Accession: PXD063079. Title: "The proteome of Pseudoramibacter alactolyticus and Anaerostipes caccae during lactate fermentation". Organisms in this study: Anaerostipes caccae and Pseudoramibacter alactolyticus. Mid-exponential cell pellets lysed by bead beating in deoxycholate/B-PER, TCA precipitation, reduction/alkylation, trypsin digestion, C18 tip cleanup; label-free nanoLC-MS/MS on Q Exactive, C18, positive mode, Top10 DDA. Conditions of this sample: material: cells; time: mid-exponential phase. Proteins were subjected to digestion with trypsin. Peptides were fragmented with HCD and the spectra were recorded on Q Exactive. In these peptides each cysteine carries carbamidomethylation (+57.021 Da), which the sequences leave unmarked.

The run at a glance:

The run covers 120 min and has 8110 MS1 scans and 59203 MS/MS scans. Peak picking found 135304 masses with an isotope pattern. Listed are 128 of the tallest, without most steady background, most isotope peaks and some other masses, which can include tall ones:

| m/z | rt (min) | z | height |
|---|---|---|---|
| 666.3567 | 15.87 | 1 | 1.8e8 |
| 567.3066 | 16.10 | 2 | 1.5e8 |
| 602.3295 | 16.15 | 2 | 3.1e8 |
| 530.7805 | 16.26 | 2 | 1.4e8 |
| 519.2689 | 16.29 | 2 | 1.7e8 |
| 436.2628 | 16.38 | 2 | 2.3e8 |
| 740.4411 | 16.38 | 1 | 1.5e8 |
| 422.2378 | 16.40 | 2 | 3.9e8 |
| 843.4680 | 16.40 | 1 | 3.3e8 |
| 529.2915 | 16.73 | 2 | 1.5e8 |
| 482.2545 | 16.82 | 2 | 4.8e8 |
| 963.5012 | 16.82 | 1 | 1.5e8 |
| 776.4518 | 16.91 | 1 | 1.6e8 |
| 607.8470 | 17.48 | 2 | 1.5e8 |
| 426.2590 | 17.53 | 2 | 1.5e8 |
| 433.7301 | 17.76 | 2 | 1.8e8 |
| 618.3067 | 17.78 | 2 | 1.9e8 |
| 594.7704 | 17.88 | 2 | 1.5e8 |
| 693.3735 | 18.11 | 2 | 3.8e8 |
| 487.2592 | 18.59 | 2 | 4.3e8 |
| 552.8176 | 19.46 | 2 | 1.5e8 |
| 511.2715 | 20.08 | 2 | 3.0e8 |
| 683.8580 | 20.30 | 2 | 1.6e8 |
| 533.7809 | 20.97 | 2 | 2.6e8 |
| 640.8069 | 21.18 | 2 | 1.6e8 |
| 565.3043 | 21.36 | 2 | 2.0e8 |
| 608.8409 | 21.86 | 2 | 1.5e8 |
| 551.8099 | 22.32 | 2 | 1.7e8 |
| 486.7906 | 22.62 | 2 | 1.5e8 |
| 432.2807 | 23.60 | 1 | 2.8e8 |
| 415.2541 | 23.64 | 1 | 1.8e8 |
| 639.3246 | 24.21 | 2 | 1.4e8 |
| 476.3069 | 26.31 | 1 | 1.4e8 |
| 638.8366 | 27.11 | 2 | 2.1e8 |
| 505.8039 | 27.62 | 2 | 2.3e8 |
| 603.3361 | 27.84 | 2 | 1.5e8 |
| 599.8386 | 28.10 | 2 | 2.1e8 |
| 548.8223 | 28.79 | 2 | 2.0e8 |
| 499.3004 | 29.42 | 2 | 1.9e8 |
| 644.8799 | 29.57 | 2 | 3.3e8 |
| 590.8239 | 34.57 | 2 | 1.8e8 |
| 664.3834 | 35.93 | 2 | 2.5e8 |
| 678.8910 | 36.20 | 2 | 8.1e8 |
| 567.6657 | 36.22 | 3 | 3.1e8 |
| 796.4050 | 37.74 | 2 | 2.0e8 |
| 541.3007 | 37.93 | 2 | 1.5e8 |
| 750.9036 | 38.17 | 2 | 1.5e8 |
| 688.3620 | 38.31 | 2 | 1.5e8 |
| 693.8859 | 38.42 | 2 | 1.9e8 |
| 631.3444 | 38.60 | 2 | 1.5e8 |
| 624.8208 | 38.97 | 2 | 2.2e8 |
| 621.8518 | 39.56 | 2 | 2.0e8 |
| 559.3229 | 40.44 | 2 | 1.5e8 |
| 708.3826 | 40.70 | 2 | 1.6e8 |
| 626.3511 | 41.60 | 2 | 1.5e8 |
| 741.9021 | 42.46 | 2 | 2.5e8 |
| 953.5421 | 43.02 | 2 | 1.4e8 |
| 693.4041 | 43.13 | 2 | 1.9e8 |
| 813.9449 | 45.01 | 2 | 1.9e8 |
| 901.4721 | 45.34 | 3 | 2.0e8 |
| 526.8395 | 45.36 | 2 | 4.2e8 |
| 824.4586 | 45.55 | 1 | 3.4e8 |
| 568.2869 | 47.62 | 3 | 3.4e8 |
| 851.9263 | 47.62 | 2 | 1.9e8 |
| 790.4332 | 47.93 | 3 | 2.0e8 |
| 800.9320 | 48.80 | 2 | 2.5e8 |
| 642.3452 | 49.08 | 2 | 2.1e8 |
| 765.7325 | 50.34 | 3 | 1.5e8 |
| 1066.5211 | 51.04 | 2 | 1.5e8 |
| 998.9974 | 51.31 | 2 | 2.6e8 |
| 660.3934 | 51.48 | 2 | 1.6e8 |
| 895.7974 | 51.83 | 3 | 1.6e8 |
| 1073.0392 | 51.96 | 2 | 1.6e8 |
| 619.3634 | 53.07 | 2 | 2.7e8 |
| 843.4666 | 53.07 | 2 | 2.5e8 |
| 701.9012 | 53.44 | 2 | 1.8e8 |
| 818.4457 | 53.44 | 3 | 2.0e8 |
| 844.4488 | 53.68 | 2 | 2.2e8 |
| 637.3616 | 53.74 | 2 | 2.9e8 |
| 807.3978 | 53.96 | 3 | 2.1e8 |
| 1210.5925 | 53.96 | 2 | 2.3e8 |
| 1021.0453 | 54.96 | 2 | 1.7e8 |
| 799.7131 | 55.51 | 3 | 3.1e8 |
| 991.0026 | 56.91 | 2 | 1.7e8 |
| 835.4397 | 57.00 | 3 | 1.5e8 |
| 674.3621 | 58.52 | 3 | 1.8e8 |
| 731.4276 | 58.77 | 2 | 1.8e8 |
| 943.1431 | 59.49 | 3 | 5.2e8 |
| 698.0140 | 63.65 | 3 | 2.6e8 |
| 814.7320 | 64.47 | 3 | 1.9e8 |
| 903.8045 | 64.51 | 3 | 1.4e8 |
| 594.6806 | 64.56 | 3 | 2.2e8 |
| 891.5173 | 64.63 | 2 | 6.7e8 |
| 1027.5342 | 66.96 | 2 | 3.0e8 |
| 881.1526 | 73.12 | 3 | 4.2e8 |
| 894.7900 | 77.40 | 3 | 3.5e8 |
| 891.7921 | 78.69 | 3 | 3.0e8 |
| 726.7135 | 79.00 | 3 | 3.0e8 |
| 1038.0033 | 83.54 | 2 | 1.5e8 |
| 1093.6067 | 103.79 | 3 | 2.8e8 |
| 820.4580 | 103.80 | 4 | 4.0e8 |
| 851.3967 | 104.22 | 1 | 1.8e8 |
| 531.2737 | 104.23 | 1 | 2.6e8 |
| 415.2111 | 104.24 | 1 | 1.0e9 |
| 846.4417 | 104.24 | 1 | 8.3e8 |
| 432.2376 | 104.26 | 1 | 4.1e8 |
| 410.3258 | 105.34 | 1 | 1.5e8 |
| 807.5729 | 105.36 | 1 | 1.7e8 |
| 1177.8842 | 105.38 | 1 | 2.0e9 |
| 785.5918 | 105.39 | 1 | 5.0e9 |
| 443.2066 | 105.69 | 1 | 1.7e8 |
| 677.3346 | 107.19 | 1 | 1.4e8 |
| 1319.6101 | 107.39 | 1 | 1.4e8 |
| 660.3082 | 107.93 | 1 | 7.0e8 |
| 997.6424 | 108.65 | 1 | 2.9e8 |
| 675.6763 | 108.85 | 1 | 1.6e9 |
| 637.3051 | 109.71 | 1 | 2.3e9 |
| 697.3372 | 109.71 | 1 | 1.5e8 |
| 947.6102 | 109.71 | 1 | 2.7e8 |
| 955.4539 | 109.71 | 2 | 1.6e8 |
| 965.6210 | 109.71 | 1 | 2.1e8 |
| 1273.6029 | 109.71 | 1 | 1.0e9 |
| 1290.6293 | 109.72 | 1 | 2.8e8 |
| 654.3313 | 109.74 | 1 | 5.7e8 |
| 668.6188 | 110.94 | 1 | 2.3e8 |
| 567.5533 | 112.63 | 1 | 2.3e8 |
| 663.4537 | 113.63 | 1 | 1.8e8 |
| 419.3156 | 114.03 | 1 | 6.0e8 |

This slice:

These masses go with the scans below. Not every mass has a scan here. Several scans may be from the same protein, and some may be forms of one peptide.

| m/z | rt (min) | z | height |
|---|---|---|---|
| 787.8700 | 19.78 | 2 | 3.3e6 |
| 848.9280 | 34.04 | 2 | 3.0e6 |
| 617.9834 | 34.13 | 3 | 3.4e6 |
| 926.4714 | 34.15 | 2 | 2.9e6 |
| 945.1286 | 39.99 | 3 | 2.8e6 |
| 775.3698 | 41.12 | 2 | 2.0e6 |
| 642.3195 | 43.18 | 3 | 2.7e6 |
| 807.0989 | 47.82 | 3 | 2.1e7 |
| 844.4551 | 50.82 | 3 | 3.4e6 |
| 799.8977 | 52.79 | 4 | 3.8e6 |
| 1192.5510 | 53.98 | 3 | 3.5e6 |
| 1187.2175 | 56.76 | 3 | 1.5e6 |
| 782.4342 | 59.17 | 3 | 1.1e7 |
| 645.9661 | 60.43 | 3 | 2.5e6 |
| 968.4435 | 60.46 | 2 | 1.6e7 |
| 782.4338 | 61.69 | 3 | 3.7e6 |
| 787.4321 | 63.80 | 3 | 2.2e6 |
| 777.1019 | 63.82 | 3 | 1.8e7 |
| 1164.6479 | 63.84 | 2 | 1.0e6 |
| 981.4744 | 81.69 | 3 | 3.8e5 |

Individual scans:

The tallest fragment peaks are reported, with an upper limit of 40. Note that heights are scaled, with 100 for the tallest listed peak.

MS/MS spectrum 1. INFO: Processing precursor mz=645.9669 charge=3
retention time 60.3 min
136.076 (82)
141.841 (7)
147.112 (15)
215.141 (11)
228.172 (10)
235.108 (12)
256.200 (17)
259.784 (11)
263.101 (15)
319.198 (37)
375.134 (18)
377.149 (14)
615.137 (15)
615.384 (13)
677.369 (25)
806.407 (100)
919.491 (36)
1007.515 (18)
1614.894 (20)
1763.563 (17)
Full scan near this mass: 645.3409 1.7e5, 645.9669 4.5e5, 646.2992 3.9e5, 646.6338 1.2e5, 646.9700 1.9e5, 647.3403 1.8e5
Top candidate: FDNTFDNYIENMITAK
Chance of being right: 90%
Competing matches: n/a
Matched peaks:
147.112 y1
319.198 y3
677.369 y6
806.407 y7
919.491 y8
263.101 b2
377.149 b3
235.108 a2
215.141 int(IT)
375.134 int(ENM)
136.076 imm Y

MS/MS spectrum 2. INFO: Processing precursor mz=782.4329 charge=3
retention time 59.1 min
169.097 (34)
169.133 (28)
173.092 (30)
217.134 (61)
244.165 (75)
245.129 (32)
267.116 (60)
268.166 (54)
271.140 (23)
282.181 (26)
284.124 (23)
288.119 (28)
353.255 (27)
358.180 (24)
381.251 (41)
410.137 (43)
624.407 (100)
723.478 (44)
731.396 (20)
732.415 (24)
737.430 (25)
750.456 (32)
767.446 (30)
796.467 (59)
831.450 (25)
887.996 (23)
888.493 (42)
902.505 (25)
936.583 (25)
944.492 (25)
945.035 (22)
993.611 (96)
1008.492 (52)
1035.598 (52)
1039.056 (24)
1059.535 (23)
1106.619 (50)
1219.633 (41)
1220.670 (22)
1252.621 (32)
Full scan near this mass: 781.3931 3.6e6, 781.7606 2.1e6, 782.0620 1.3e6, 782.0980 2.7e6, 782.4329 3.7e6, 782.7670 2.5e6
Top candidate: MYDLKPM[Oxidation]LPFVGGGVVPGLIPK selected as M+1
Chance of being right: 85%
Competing matches: MYDLKP[Oxidation]MLPFVGGGVVPGLIPK selected as M+1 [5%]
These differ only in where the modification sits.
Matched peaks, assuming the first:
244.165 y2
624.407 y6
723.478 y7
936.583 y10
993.611 y11
410.137 b3
1008.492 b8
1252.621 b10
944.492 b8-64
267.116 a2
268.166 int(PGL)
271.140 int(VGGG)
358.180 int(PM[Oxidation]L)
381.251 int(PGLI)

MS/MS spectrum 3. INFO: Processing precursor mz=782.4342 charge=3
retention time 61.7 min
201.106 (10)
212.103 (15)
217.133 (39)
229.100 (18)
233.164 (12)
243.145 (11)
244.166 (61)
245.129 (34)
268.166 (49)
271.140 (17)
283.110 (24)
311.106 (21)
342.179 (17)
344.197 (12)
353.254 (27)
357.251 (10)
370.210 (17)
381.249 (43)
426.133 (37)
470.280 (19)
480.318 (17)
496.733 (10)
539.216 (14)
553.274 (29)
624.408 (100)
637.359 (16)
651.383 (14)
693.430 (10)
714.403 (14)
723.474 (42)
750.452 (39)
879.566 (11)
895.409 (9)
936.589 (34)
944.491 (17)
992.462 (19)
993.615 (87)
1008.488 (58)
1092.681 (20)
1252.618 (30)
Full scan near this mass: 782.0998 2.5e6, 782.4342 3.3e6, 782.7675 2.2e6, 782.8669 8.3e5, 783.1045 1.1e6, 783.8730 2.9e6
Top candidate: M[Oxidation]YDLKPMLPFVGGGVVPGLIPK selected as M+1
Chance of being right: 99%
Competing matches: n/a
Matched peaks:
244.166 y2
357.251 y3
624.408 y6
723.474 y7
879.566 y9
936.589 y10
993.615 y11
1092.681 y12
311.106 b2
426.133 b3
539.216 b4
895.409 b7
1008.488 b8
553.274 b9^2
1252.618 b10
944.491 b8-64
283.110 a2
201.106 int(PM-28)
217.133 int(PF-28)
229.100 int(PM)
245.129 int(PF)
268.166 int(PGL)
271.140 int(VGGG)
344.197 int(PFV)
381.249 int(PGLI)
470.280 int(LKPM)

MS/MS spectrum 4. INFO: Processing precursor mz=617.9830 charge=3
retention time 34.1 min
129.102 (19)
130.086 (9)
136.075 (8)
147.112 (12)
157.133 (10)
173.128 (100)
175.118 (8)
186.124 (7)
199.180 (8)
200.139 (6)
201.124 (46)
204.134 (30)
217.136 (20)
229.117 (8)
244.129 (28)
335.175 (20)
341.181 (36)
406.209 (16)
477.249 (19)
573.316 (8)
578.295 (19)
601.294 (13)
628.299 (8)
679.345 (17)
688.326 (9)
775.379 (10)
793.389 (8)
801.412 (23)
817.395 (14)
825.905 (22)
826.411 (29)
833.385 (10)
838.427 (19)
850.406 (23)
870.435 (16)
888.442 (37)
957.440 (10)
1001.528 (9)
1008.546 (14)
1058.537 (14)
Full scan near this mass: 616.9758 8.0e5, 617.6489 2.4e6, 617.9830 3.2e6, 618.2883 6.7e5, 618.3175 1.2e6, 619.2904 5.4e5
Top candidate: SITDRLDSLGNTTAAMGK selected as M+1
Chance of being right: 99%
Competing matches: n/a
Matched peaks:
147.112 y1
204.134 y2
335.175 y3
406.209 y4
477.249 y5
578.295 y6
679.345 y7
793.389 y8
850.406 y9
775.379 y15^2
825.905 y16^2
201.124 b2
801.412 b7
888.442 b8
1001.528 b9
1058.537 b10
129.102 y1-18
130.086 y1-17
186.124 y2-18
833.385 y9-17
817.395 y16-17^2
870.435 b8-18
173.128 a2
229.117 int(LD)
244.129 int(TAA)
826.411 y16^2 M+1

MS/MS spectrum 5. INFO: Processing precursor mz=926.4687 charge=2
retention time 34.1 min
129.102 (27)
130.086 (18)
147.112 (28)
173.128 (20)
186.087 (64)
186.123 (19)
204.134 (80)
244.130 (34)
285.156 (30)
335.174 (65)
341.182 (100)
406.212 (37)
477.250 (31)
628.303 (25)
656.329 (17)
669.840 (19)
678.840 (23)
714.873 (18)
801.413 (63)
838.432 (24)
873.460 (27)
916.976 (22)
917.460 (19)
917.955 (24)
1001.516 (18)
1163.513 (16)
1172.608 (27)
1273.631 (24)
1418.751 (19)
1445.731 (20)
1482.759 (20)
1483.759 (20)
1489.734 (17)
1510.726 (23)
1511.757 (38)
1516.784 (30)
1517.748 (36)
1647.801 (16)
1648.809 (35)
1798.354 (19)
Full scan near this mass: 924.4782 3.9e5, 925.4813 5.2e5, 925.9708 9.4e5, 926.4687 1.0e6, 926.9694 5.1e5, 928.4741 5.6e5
Top candidate: SITDRLDSLGNTTAAMGK selected as M+1
Chance of being right: 99%
Competing matches: n/a
Matched peaks:
147.112 y1
204.134 y2
335.174 y3
406.212 y4
477.250 y5
801.413 b7
1001.516 b9
1172.608 b11
1273.631 b12
1445.731 b14
1516.784 b15
1647.801 b16
129.102 y1-18
130.086 y1-17
186.123 y2-18
873.460 y17-18^2
678.840 b13-18^2
173.128 a2
916.976 precursor-18^2
917.460 precursor-17^2
244.130 int(TAA)
285.156 int(LGN)
917.955 precursor-17^2 M+1
1648.809 b16 M+1

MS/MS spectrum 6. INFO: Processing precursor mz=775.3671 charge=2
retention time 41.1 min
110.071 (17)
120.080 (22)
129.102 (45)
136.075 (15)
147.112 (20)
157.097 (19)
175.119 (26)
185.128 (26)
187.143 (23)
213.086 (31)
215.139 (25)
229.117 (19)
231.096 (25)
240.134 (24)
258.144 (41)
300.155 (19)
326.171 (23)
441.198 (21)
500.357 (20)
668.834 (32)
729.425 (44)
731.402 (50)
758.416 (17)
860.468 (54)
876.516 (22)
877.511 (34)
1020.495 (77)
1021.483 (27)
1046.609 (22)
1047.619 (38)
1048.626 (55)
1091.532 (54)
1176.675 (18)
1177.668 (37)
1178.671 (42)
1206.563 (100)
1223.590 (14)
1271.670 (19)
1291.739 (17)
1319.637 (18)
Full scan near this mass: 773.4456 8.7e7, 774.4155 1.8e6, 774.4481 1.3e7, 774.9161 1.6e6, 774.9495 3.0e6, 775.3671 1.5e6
Top candidate: ETIDACMNDVLLR
Chance of being right: 90%
Competing matches: n/a
Matched peaks:
175.119 y1
500.357 y4
729.425 y6
860.468 y7
1020.495 y8
1091.532 y9
1206.563 y10
1319.637 y11
231.096 b2
213.086 b2-18
326.171 b3-18
441.198 b4-18
300.155 int(IDA)

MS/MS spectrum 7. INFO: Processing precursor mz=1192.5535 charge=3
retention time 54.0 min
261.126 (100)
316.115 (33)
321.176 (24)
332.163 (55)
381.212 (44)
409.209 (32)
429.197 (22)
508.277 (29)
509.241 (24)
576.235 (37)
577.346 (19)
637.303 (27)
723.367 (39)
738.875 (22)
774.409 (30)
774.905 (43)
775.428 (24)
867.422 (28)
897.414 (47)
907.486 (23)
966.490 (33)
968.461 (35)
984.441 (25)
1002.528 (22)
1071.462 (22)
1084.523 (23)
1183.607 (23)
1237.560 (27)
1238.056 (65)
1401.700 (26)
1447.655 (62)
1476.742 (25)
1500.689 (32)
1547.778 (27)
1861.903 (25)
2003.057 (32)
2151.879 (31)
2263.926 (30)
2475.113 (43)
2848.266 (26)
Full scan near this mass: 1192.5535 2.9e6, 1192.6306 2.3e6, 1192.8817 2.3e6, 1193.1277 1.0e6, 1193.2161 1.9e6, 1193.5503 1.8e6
Top candidate: M[Oxidation]LAEDPDITVPILGHSCFN[Deamidated]GAFTSSPYQGMSSK selected as M+1
Chance of being right: 80%
Competing matches: M[Oxidation]LAEDPDITVPILGHSCFNGAFTSSPYQGMSSK selected as M+2 [5%]
A deamidated peptide is hard to tell from a heavier isotope of the unmodified one.
Matched peaks, assuming the first:
321.176 y3
509.241 y5
637.303 y6
897.414 y8
984.441 y9
1071.462 y10
1447.655 y14
1237.560 y23^2
261.126 b2
332.163 b3
576.235 b5
316.115 int(AED)
429.197 int(LAED)
1238.056 y23^2 M+1

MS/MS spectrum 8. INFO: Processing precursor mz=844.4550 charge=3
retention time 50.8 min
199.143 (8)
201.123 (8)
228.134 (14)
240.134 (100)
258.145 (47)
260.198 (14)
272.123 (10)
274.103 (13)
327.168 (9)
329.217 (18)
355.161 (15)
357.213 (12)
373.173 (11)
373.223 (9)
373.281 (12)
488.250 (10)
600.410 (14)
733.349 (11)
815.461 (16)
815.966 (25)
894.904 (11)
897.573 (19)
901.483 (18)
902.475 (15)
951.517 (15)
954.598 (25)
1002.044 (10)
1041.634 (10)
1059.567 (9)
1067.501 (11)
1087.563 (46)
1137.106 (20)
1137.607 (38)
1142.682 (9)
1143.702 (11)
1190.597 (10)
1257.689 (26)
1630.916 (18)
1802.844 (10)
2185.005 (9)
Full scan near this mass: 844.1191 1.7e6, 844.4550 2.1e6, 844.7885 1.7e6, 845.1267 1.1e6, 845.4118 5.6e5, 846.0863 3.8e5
Top candidate: ASVVGDTVGDPFKDTSGPSINILIK selected as M+1
Chance of being right: 99%
Competing matches: n/a
Matched peaks:
260.198 y2
373.281 y3
600.410 y5
897.573 y8
954.598 y9
1041.634 y10
1142.682 y11
1257.689 y12
815.461 y15^2
901.483 y17^2
1087.563 y21^2
1137.106 y22^2
258.145 b3
357.213 b4
240.134 b3-18
329.217 a4
199.143 int(VV)
201.123 int(TV)
228.134 int(IN)
272.123 int(VGD)
274.103 int(GDT)
373.173 int(VGDT)
373.223 int(PFK)
488.250 int(DPFK)
815.966 y15^2 M+1
1137.607 y22^2 M+1

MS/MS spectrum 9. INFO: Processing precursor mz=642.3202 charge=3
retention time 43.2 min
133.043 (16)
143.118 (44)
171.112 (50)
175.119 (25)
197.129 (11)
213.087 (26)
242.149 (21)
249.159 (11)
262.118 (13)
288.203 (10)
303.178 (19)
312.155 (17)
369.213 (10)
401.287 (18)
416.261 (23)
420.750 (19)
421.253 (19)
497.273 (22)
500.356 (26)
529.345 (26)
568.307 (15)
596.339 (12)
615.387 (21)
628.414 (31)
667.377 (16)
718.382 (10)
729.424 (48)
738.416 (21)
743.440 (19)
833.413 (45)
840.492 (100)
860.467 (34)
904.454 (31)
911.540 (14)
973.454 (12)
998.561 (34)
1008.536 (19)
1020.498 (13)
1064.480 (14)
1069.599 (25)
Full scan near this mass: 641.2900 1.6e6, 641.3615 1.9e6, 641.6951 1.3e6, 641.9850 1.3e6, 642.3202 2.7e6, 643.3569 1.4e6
Top candidate: AFRETIDACMNDVLLR selected as M+1
Chance of being right: 99%
Competing matches: n/a
Matched peaks:
175.119 y1
288.203 y2
401.287 y3
500.356 y4
615.387 y5
729.424 y6
860.467 y7
1020.498 y8
718.382 b6
833.413 b7
904.454 b8
1064.480 b9
133.043 imm C(cam)

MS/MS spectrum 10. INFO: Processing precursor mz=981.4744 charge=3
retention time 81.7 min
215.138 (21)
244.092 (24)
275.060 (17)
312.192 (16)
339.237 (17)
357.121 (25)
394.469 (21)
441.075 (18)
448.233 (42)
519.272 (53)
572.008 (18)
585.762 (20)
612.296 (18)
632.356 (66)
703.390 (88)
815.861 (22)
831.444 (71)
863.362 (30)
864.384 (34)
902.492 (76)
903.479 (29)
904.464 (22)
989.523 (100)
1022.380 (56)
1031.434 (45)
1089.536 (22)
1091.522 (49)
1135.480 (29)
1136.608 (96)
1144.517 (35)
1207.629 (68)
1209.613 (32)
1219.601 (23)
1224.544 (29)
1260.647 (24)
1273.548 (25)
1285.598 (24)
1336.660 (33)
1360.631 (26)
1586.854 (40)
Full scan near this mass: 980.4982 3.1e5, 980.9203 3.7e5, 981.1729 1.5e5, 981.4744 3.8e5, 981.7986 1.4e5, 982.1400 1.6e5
Top candidate: no confident match

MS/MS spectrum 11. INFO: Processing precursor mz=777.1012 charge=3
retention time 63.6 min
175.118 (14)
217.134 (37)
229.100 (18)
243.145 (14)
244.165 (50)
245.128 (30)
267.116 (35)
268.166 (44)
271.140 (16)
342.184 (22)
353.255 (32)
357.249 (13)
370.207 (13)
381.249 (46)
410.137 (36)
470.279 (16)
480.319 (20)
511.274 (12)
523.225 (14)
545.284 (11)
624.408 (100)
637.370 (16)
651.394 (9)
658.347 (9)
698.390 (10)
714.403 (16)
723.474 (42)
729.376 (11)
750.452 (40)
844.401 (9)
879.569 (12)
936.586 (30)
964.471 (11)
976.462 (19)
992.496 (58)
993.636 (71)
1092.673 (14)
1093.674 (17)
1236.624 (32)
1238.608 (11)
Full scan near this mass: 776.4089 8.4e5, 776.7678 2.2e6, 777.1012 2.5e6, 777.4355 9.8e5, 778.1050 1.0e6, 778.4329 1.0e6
Top candidate: MYDLKPMLPFVGGGVVPGLIPK selected as M+1
Chance of being right: 99%
Competing matches: n/a
Matched peaks:
244.165 y2
357.249 y3
624.408 y6
723.474 y7
879.569 y9
936.586 y10
1092.673 y12
410.137 b3
523.225 b4
992.496 b8
545.284 b9^2
1236.624 b10
267.116 a2
217.134 int(PF-28)
229.100 int(PM)
245.128 int(PF)
268.166 int(PGL)
271.140 int(VGGG)
342.184 int(PML)
381.249 int(PGLI)
470.279 int(LKPM)
1093.674 y12 M+1

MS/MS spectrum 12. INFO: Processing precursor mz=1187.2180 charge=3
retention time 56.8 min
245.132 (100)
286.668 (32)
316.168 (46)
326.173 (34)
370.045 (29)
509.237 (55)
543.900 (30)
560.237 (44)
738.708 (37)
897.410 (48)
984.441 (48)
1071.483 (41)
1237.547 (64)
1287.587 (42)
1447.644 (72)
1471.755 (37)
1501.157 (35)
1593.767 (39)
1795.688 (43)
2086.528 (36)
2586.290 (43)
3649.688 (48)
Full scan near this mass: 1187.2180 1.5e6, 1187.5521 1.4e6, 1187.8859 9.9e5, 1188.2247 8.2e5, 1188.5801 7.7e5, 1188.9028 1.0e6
Top candidate: MLAEDPDITVPILGHSCFN[Deamidated]GAFTSSPYQGMSSK selected as M+1
Chance of being right: 90%
Competing matches: n/a
Matched peaks:
509.237 y5
897.410 y8
984.441 y9
1071.483 y10
1447.644 y14
1237.547 y23^2
245.132 b2
316.168 b3
560.237 b5

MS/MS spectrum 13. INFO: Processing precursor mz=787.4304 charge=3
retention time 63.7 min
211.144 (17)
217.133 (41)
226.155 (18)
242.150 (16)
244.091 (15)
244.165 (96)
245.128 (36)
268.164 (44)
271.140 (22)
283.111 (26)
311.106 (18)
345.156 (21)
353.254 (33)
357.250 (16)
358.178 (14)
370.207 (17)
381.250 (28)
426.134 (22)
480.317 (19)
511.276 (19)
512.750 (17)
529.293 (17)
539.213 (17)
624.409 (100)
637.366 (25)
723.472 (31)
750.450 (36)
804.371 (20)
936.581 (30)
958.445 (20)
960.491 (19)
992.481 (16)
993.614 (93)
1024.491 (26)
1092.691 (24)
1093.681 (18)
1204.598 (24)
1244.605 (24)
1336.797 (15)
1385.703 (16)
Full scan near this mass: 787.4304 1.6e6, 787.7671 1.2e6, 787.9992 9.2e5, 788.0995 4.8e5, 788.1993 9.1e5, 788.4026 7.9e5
Top candidate: M[Oxidation]YDLKPM[Oxidation]LPFVGGGVVPGLIPK
Chance of being right: 99%
Competing matches: n/a
Matched peaks:
244.165 y2
357.250 y3
624.409 y6
723.472 y7
936.581 y10
993.614 y11
1092.691 y12
1336.797 y14
311.106 b2
426.134 b3
539.213 b4
1024.491 b8
512.750 b8^2
226.155 y2-18
960.491 b8-64
283.111 a2
211.144 int(LP)
217.133 int(PF-28)
245.128 int(PF)
268.164 int(PGL)
271.140 int(VGGG)
358.178 int(PM[Oxidation]L)
381.250 int(PGLI)

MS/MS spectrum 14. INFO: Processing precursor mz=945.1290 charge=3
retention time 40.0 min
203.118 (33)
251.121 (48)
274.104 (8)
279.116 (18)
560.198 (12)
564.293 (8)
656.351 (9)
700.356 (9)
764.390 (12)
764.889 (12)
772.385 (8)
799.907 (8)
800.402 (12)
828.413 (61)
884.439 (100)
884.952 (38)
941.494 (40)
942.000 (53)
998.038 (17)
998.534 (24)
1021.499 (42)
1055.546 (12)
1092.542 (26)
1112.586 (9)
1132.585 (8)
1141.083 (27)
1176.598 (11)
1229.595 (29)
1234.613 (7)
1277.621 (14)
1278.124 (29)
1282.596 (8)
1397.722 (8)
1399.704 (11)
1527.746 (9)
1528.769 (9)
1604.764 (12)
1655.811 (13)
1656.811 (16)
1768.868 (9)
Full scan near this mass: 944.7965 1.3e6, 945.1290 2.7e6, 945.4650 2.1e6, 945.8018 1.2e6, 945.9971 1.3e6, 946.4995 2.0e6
Top candidate: FMSDAGNDILLGAGAGIHAHPMGPQAGAR selected as M+1
Chance of being right: 99%
Competing matches: n/a
Matched peaks:
656.351 y7
884.439 y9
1021.499 y10
1092.542 y11
1229.595 y12
1399.704 y14
700.356 y14^2
1527.746 y16
764.390 y16^2
799.907 y17^2
1655.811 y18
828.413 y18^2
1768.868 y19
884.952 y19^2
941.494 y20^2
998.038 y21^2
1055.546 y22^2
1112.586 y23^2
1141.083 y24^2
1176.598 y25^2
1277.621 y27^2
279.116 b2
1132.585 y24-17^2
251.121 a2
274.104 int(SDA)
764.889 y16^2 M+1
800.402 y17^2 M+1
942.000 y20^2 M+1
998.534 y21^2 M+1
1278.124 y27^2 M+1
1656.811 y18 M+1

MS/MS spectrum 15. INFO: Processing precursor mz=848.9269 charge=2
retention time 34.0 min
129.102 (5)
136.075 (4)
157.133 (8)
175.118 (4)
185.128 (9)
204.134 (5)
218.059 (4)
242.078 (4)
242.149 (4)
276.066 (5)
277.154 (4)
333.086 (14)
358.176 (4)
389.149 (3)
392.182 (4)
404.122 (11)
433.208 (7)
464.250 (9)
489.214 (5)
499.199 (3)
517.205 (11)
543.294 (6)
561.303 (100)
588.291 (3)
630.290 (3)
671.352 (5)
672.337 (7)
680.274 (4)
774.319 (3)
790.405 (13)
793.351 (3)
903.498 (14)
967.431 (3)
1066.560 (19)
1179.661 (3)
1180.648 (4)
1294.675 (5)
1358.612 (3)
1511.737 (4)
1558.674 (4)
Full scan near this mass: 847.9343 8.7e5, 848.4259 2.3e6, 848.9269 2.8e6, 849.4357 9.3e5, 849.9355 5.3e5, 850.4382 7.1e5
Top candidate: IAGCDIYLTQPPYGK selected as M+1
Chance of being right: 99%
Competing matches: n/a
Matched peaks:
204.134 y2
464.250 y4
561.303 y5
790.405 y7
903.498 y8
1066.560 y9
1179.661 y10
1294.675 y11
1511.737 y13
185.128 b2
242.149 b3
517.205 b5
630.290 b6
793.351 b7
129.102 y1-18
672.337 y6-17
499.199 b5-18
157.133 a2
489.214 a5
218.059 int(GC)
276.066 int(CD)
277.154 int(IY)
333.086 int(GCD)
358.176 int(PPY)
389.149 int(CDI)
392.182 int(DIY)
404.122 int(AGCD)
136.075 imm Y

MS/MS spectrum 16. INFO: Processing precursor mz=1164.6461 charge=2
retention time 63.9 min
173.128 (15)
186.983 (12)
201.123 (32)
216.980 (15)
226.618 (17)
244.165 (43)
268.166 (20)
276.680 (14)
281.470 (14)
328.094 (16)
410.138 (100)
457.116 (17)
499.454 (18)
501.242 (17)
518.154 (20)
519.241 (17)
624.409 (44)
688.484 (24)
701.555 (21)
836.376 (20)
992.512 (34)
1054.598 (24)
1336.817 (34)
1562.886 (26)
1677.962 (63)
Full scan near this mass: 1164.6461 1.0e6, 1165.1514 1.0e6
Against scan 13, this peptide measures about 31.99 Da lighter. Shared peaks include that scan's y2, y6 and y14. Moved by the same mass: scan 13's b8 to 992.512.
Top candidate: MYDLKPMLPFVGGGVVPGLIPK
Chance of being right: 60%
Competing matches: another sequence or form [40%]
Matched peaks:
244.165 y2
624.409 y6
1336.817 y14
1677.962 y17
410.138 b3
992.512 b8
268.166 int(PGL)

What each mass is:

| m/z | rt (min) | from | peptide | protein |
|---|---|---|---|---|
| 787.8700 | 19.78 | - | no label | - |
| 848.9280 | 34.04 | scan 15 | IAGCDIYLTQPPYGK selected as M+1 | Ribulose bisphosphate carboxylase large chain, catalytic domain protein (E6MJ60) |
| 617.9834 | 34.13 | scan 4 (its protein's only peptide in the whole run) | SITDRLDSLGNTTAAMGK selected as M+1 | hppA (rests on one peptide) |
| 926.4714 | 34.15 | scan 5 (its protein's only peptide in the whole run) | SITDRLDSLGNTTAAMGK selected as M+1 | hppA (rests on one peptide) |
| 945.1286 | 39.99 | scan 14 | FMSDAGNDILLGAGAGIHAHPMGPQAGAR selected as M+1 | Ribulose bisphosphate carboxylase large chain, catalytic domain protein (E6MJ60) |
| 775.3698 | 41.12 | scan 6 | ETIDACMNDVLLR | Ribulose bisphosphate carboxylase large chain, catalytic domain protein (E6MJ60) |
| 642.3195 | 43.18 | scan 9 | AFRETIDACMNDVLLR selected as M+1 | Ribulose bisphosphate carboxylase large chain, catalytic domain protein (E6MJ60) |
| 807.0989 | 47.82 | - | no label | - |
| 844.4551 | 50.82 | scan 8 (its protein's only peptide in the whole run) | ASVVGDTVGDPFKDTSGPSINILIK selected as M+1 | hppA (rests on one peptide) |
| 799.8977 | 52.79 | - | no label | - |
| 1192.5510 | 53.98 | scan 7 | M[Oxidation]LAEDPDITVPILGHSCFN[Deamidated]GAFTSSPYQGMSSK selected as M+1 (uncertain) | Ribulose bisphosphate carboxylase large chain, catalytic domain protein (E6MJ60) |
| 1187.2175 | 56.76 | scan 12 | MLAEDPDITVPILGHSCFN[Deamidated]GAFTSSPYQGMSSK selected as M+1 | Ribulose bisphosphate carboxylase large chain, catalytic domain protein (E6MJ60) |
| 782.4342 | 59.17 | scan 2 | MYDLKPM[Oxidation]LPFVGGGVVPGLIPK selected as M+1 (site uncertain) | Ribulose bisphosphate carboxylase large chain, catalytic domain protein (E6MJ60) |
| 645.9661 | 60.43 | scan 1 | FDNTFDNYIENMITAK | Ribulose bisphosphate carboxylase large chain, catalytic domain protein (E6MJ60) |
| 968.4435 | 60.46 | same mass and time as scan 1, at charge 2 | FDNTFDNYIENMITAK | Ribulose bisphosphate carboxylase large chain, catalytic domain protein (E6MJ60) |
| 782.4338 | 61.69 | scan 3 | M[Oxidation]YDLKPMLPFVGGGVVPGLIPK selected as M+1 | Ribulose bisphosphate carboxylase large chain, catalytic domain protein (E6MJ60) |
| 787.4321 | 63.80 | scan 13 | M[Oxidation]YDLKPM[Oxidation]LPFVGGGVVPGLIPK | Ribulose bisphosphate carboxylase large chain, catalytic domain protein (E6MJ60) |
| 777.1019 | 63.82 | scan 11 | MYDLKPMLPFVGGGVVPGLIPK selected as M+1 | Ribulose bisphosphate carboxylase large chain, catalytic domain protein (E6MJ60) |
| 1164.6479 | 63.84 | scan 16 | MYDLKPMLPFVGGGVVPGLIPK (uncertain) | Ribulose bisphosphate carboxylase large chain, catalytic domain protein (E6MJ60), if the peptide is right |
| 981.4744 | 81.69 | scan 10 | no label | - |

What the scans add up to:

- Scans 1, 2, 3, 6, 7, 9, 11, 12, 13, 14 and 15: 7 peptides of Ribulose bisphosphate carboxylase large chain, catalytic domain protein (HMP0721_2045, E6MJ60). These scans cover residues 278-310, 318-348 and 351-417 of its 448 residues. Scan 16 may belong here too.
- Scans 4, 5 and 8: 2 peptides of Putative K(+)-stimulated pyrophosphate-energized sodium pump (hppA, E6ME98). These scans cover residues 428-445 and 616-640 of its 660 residues.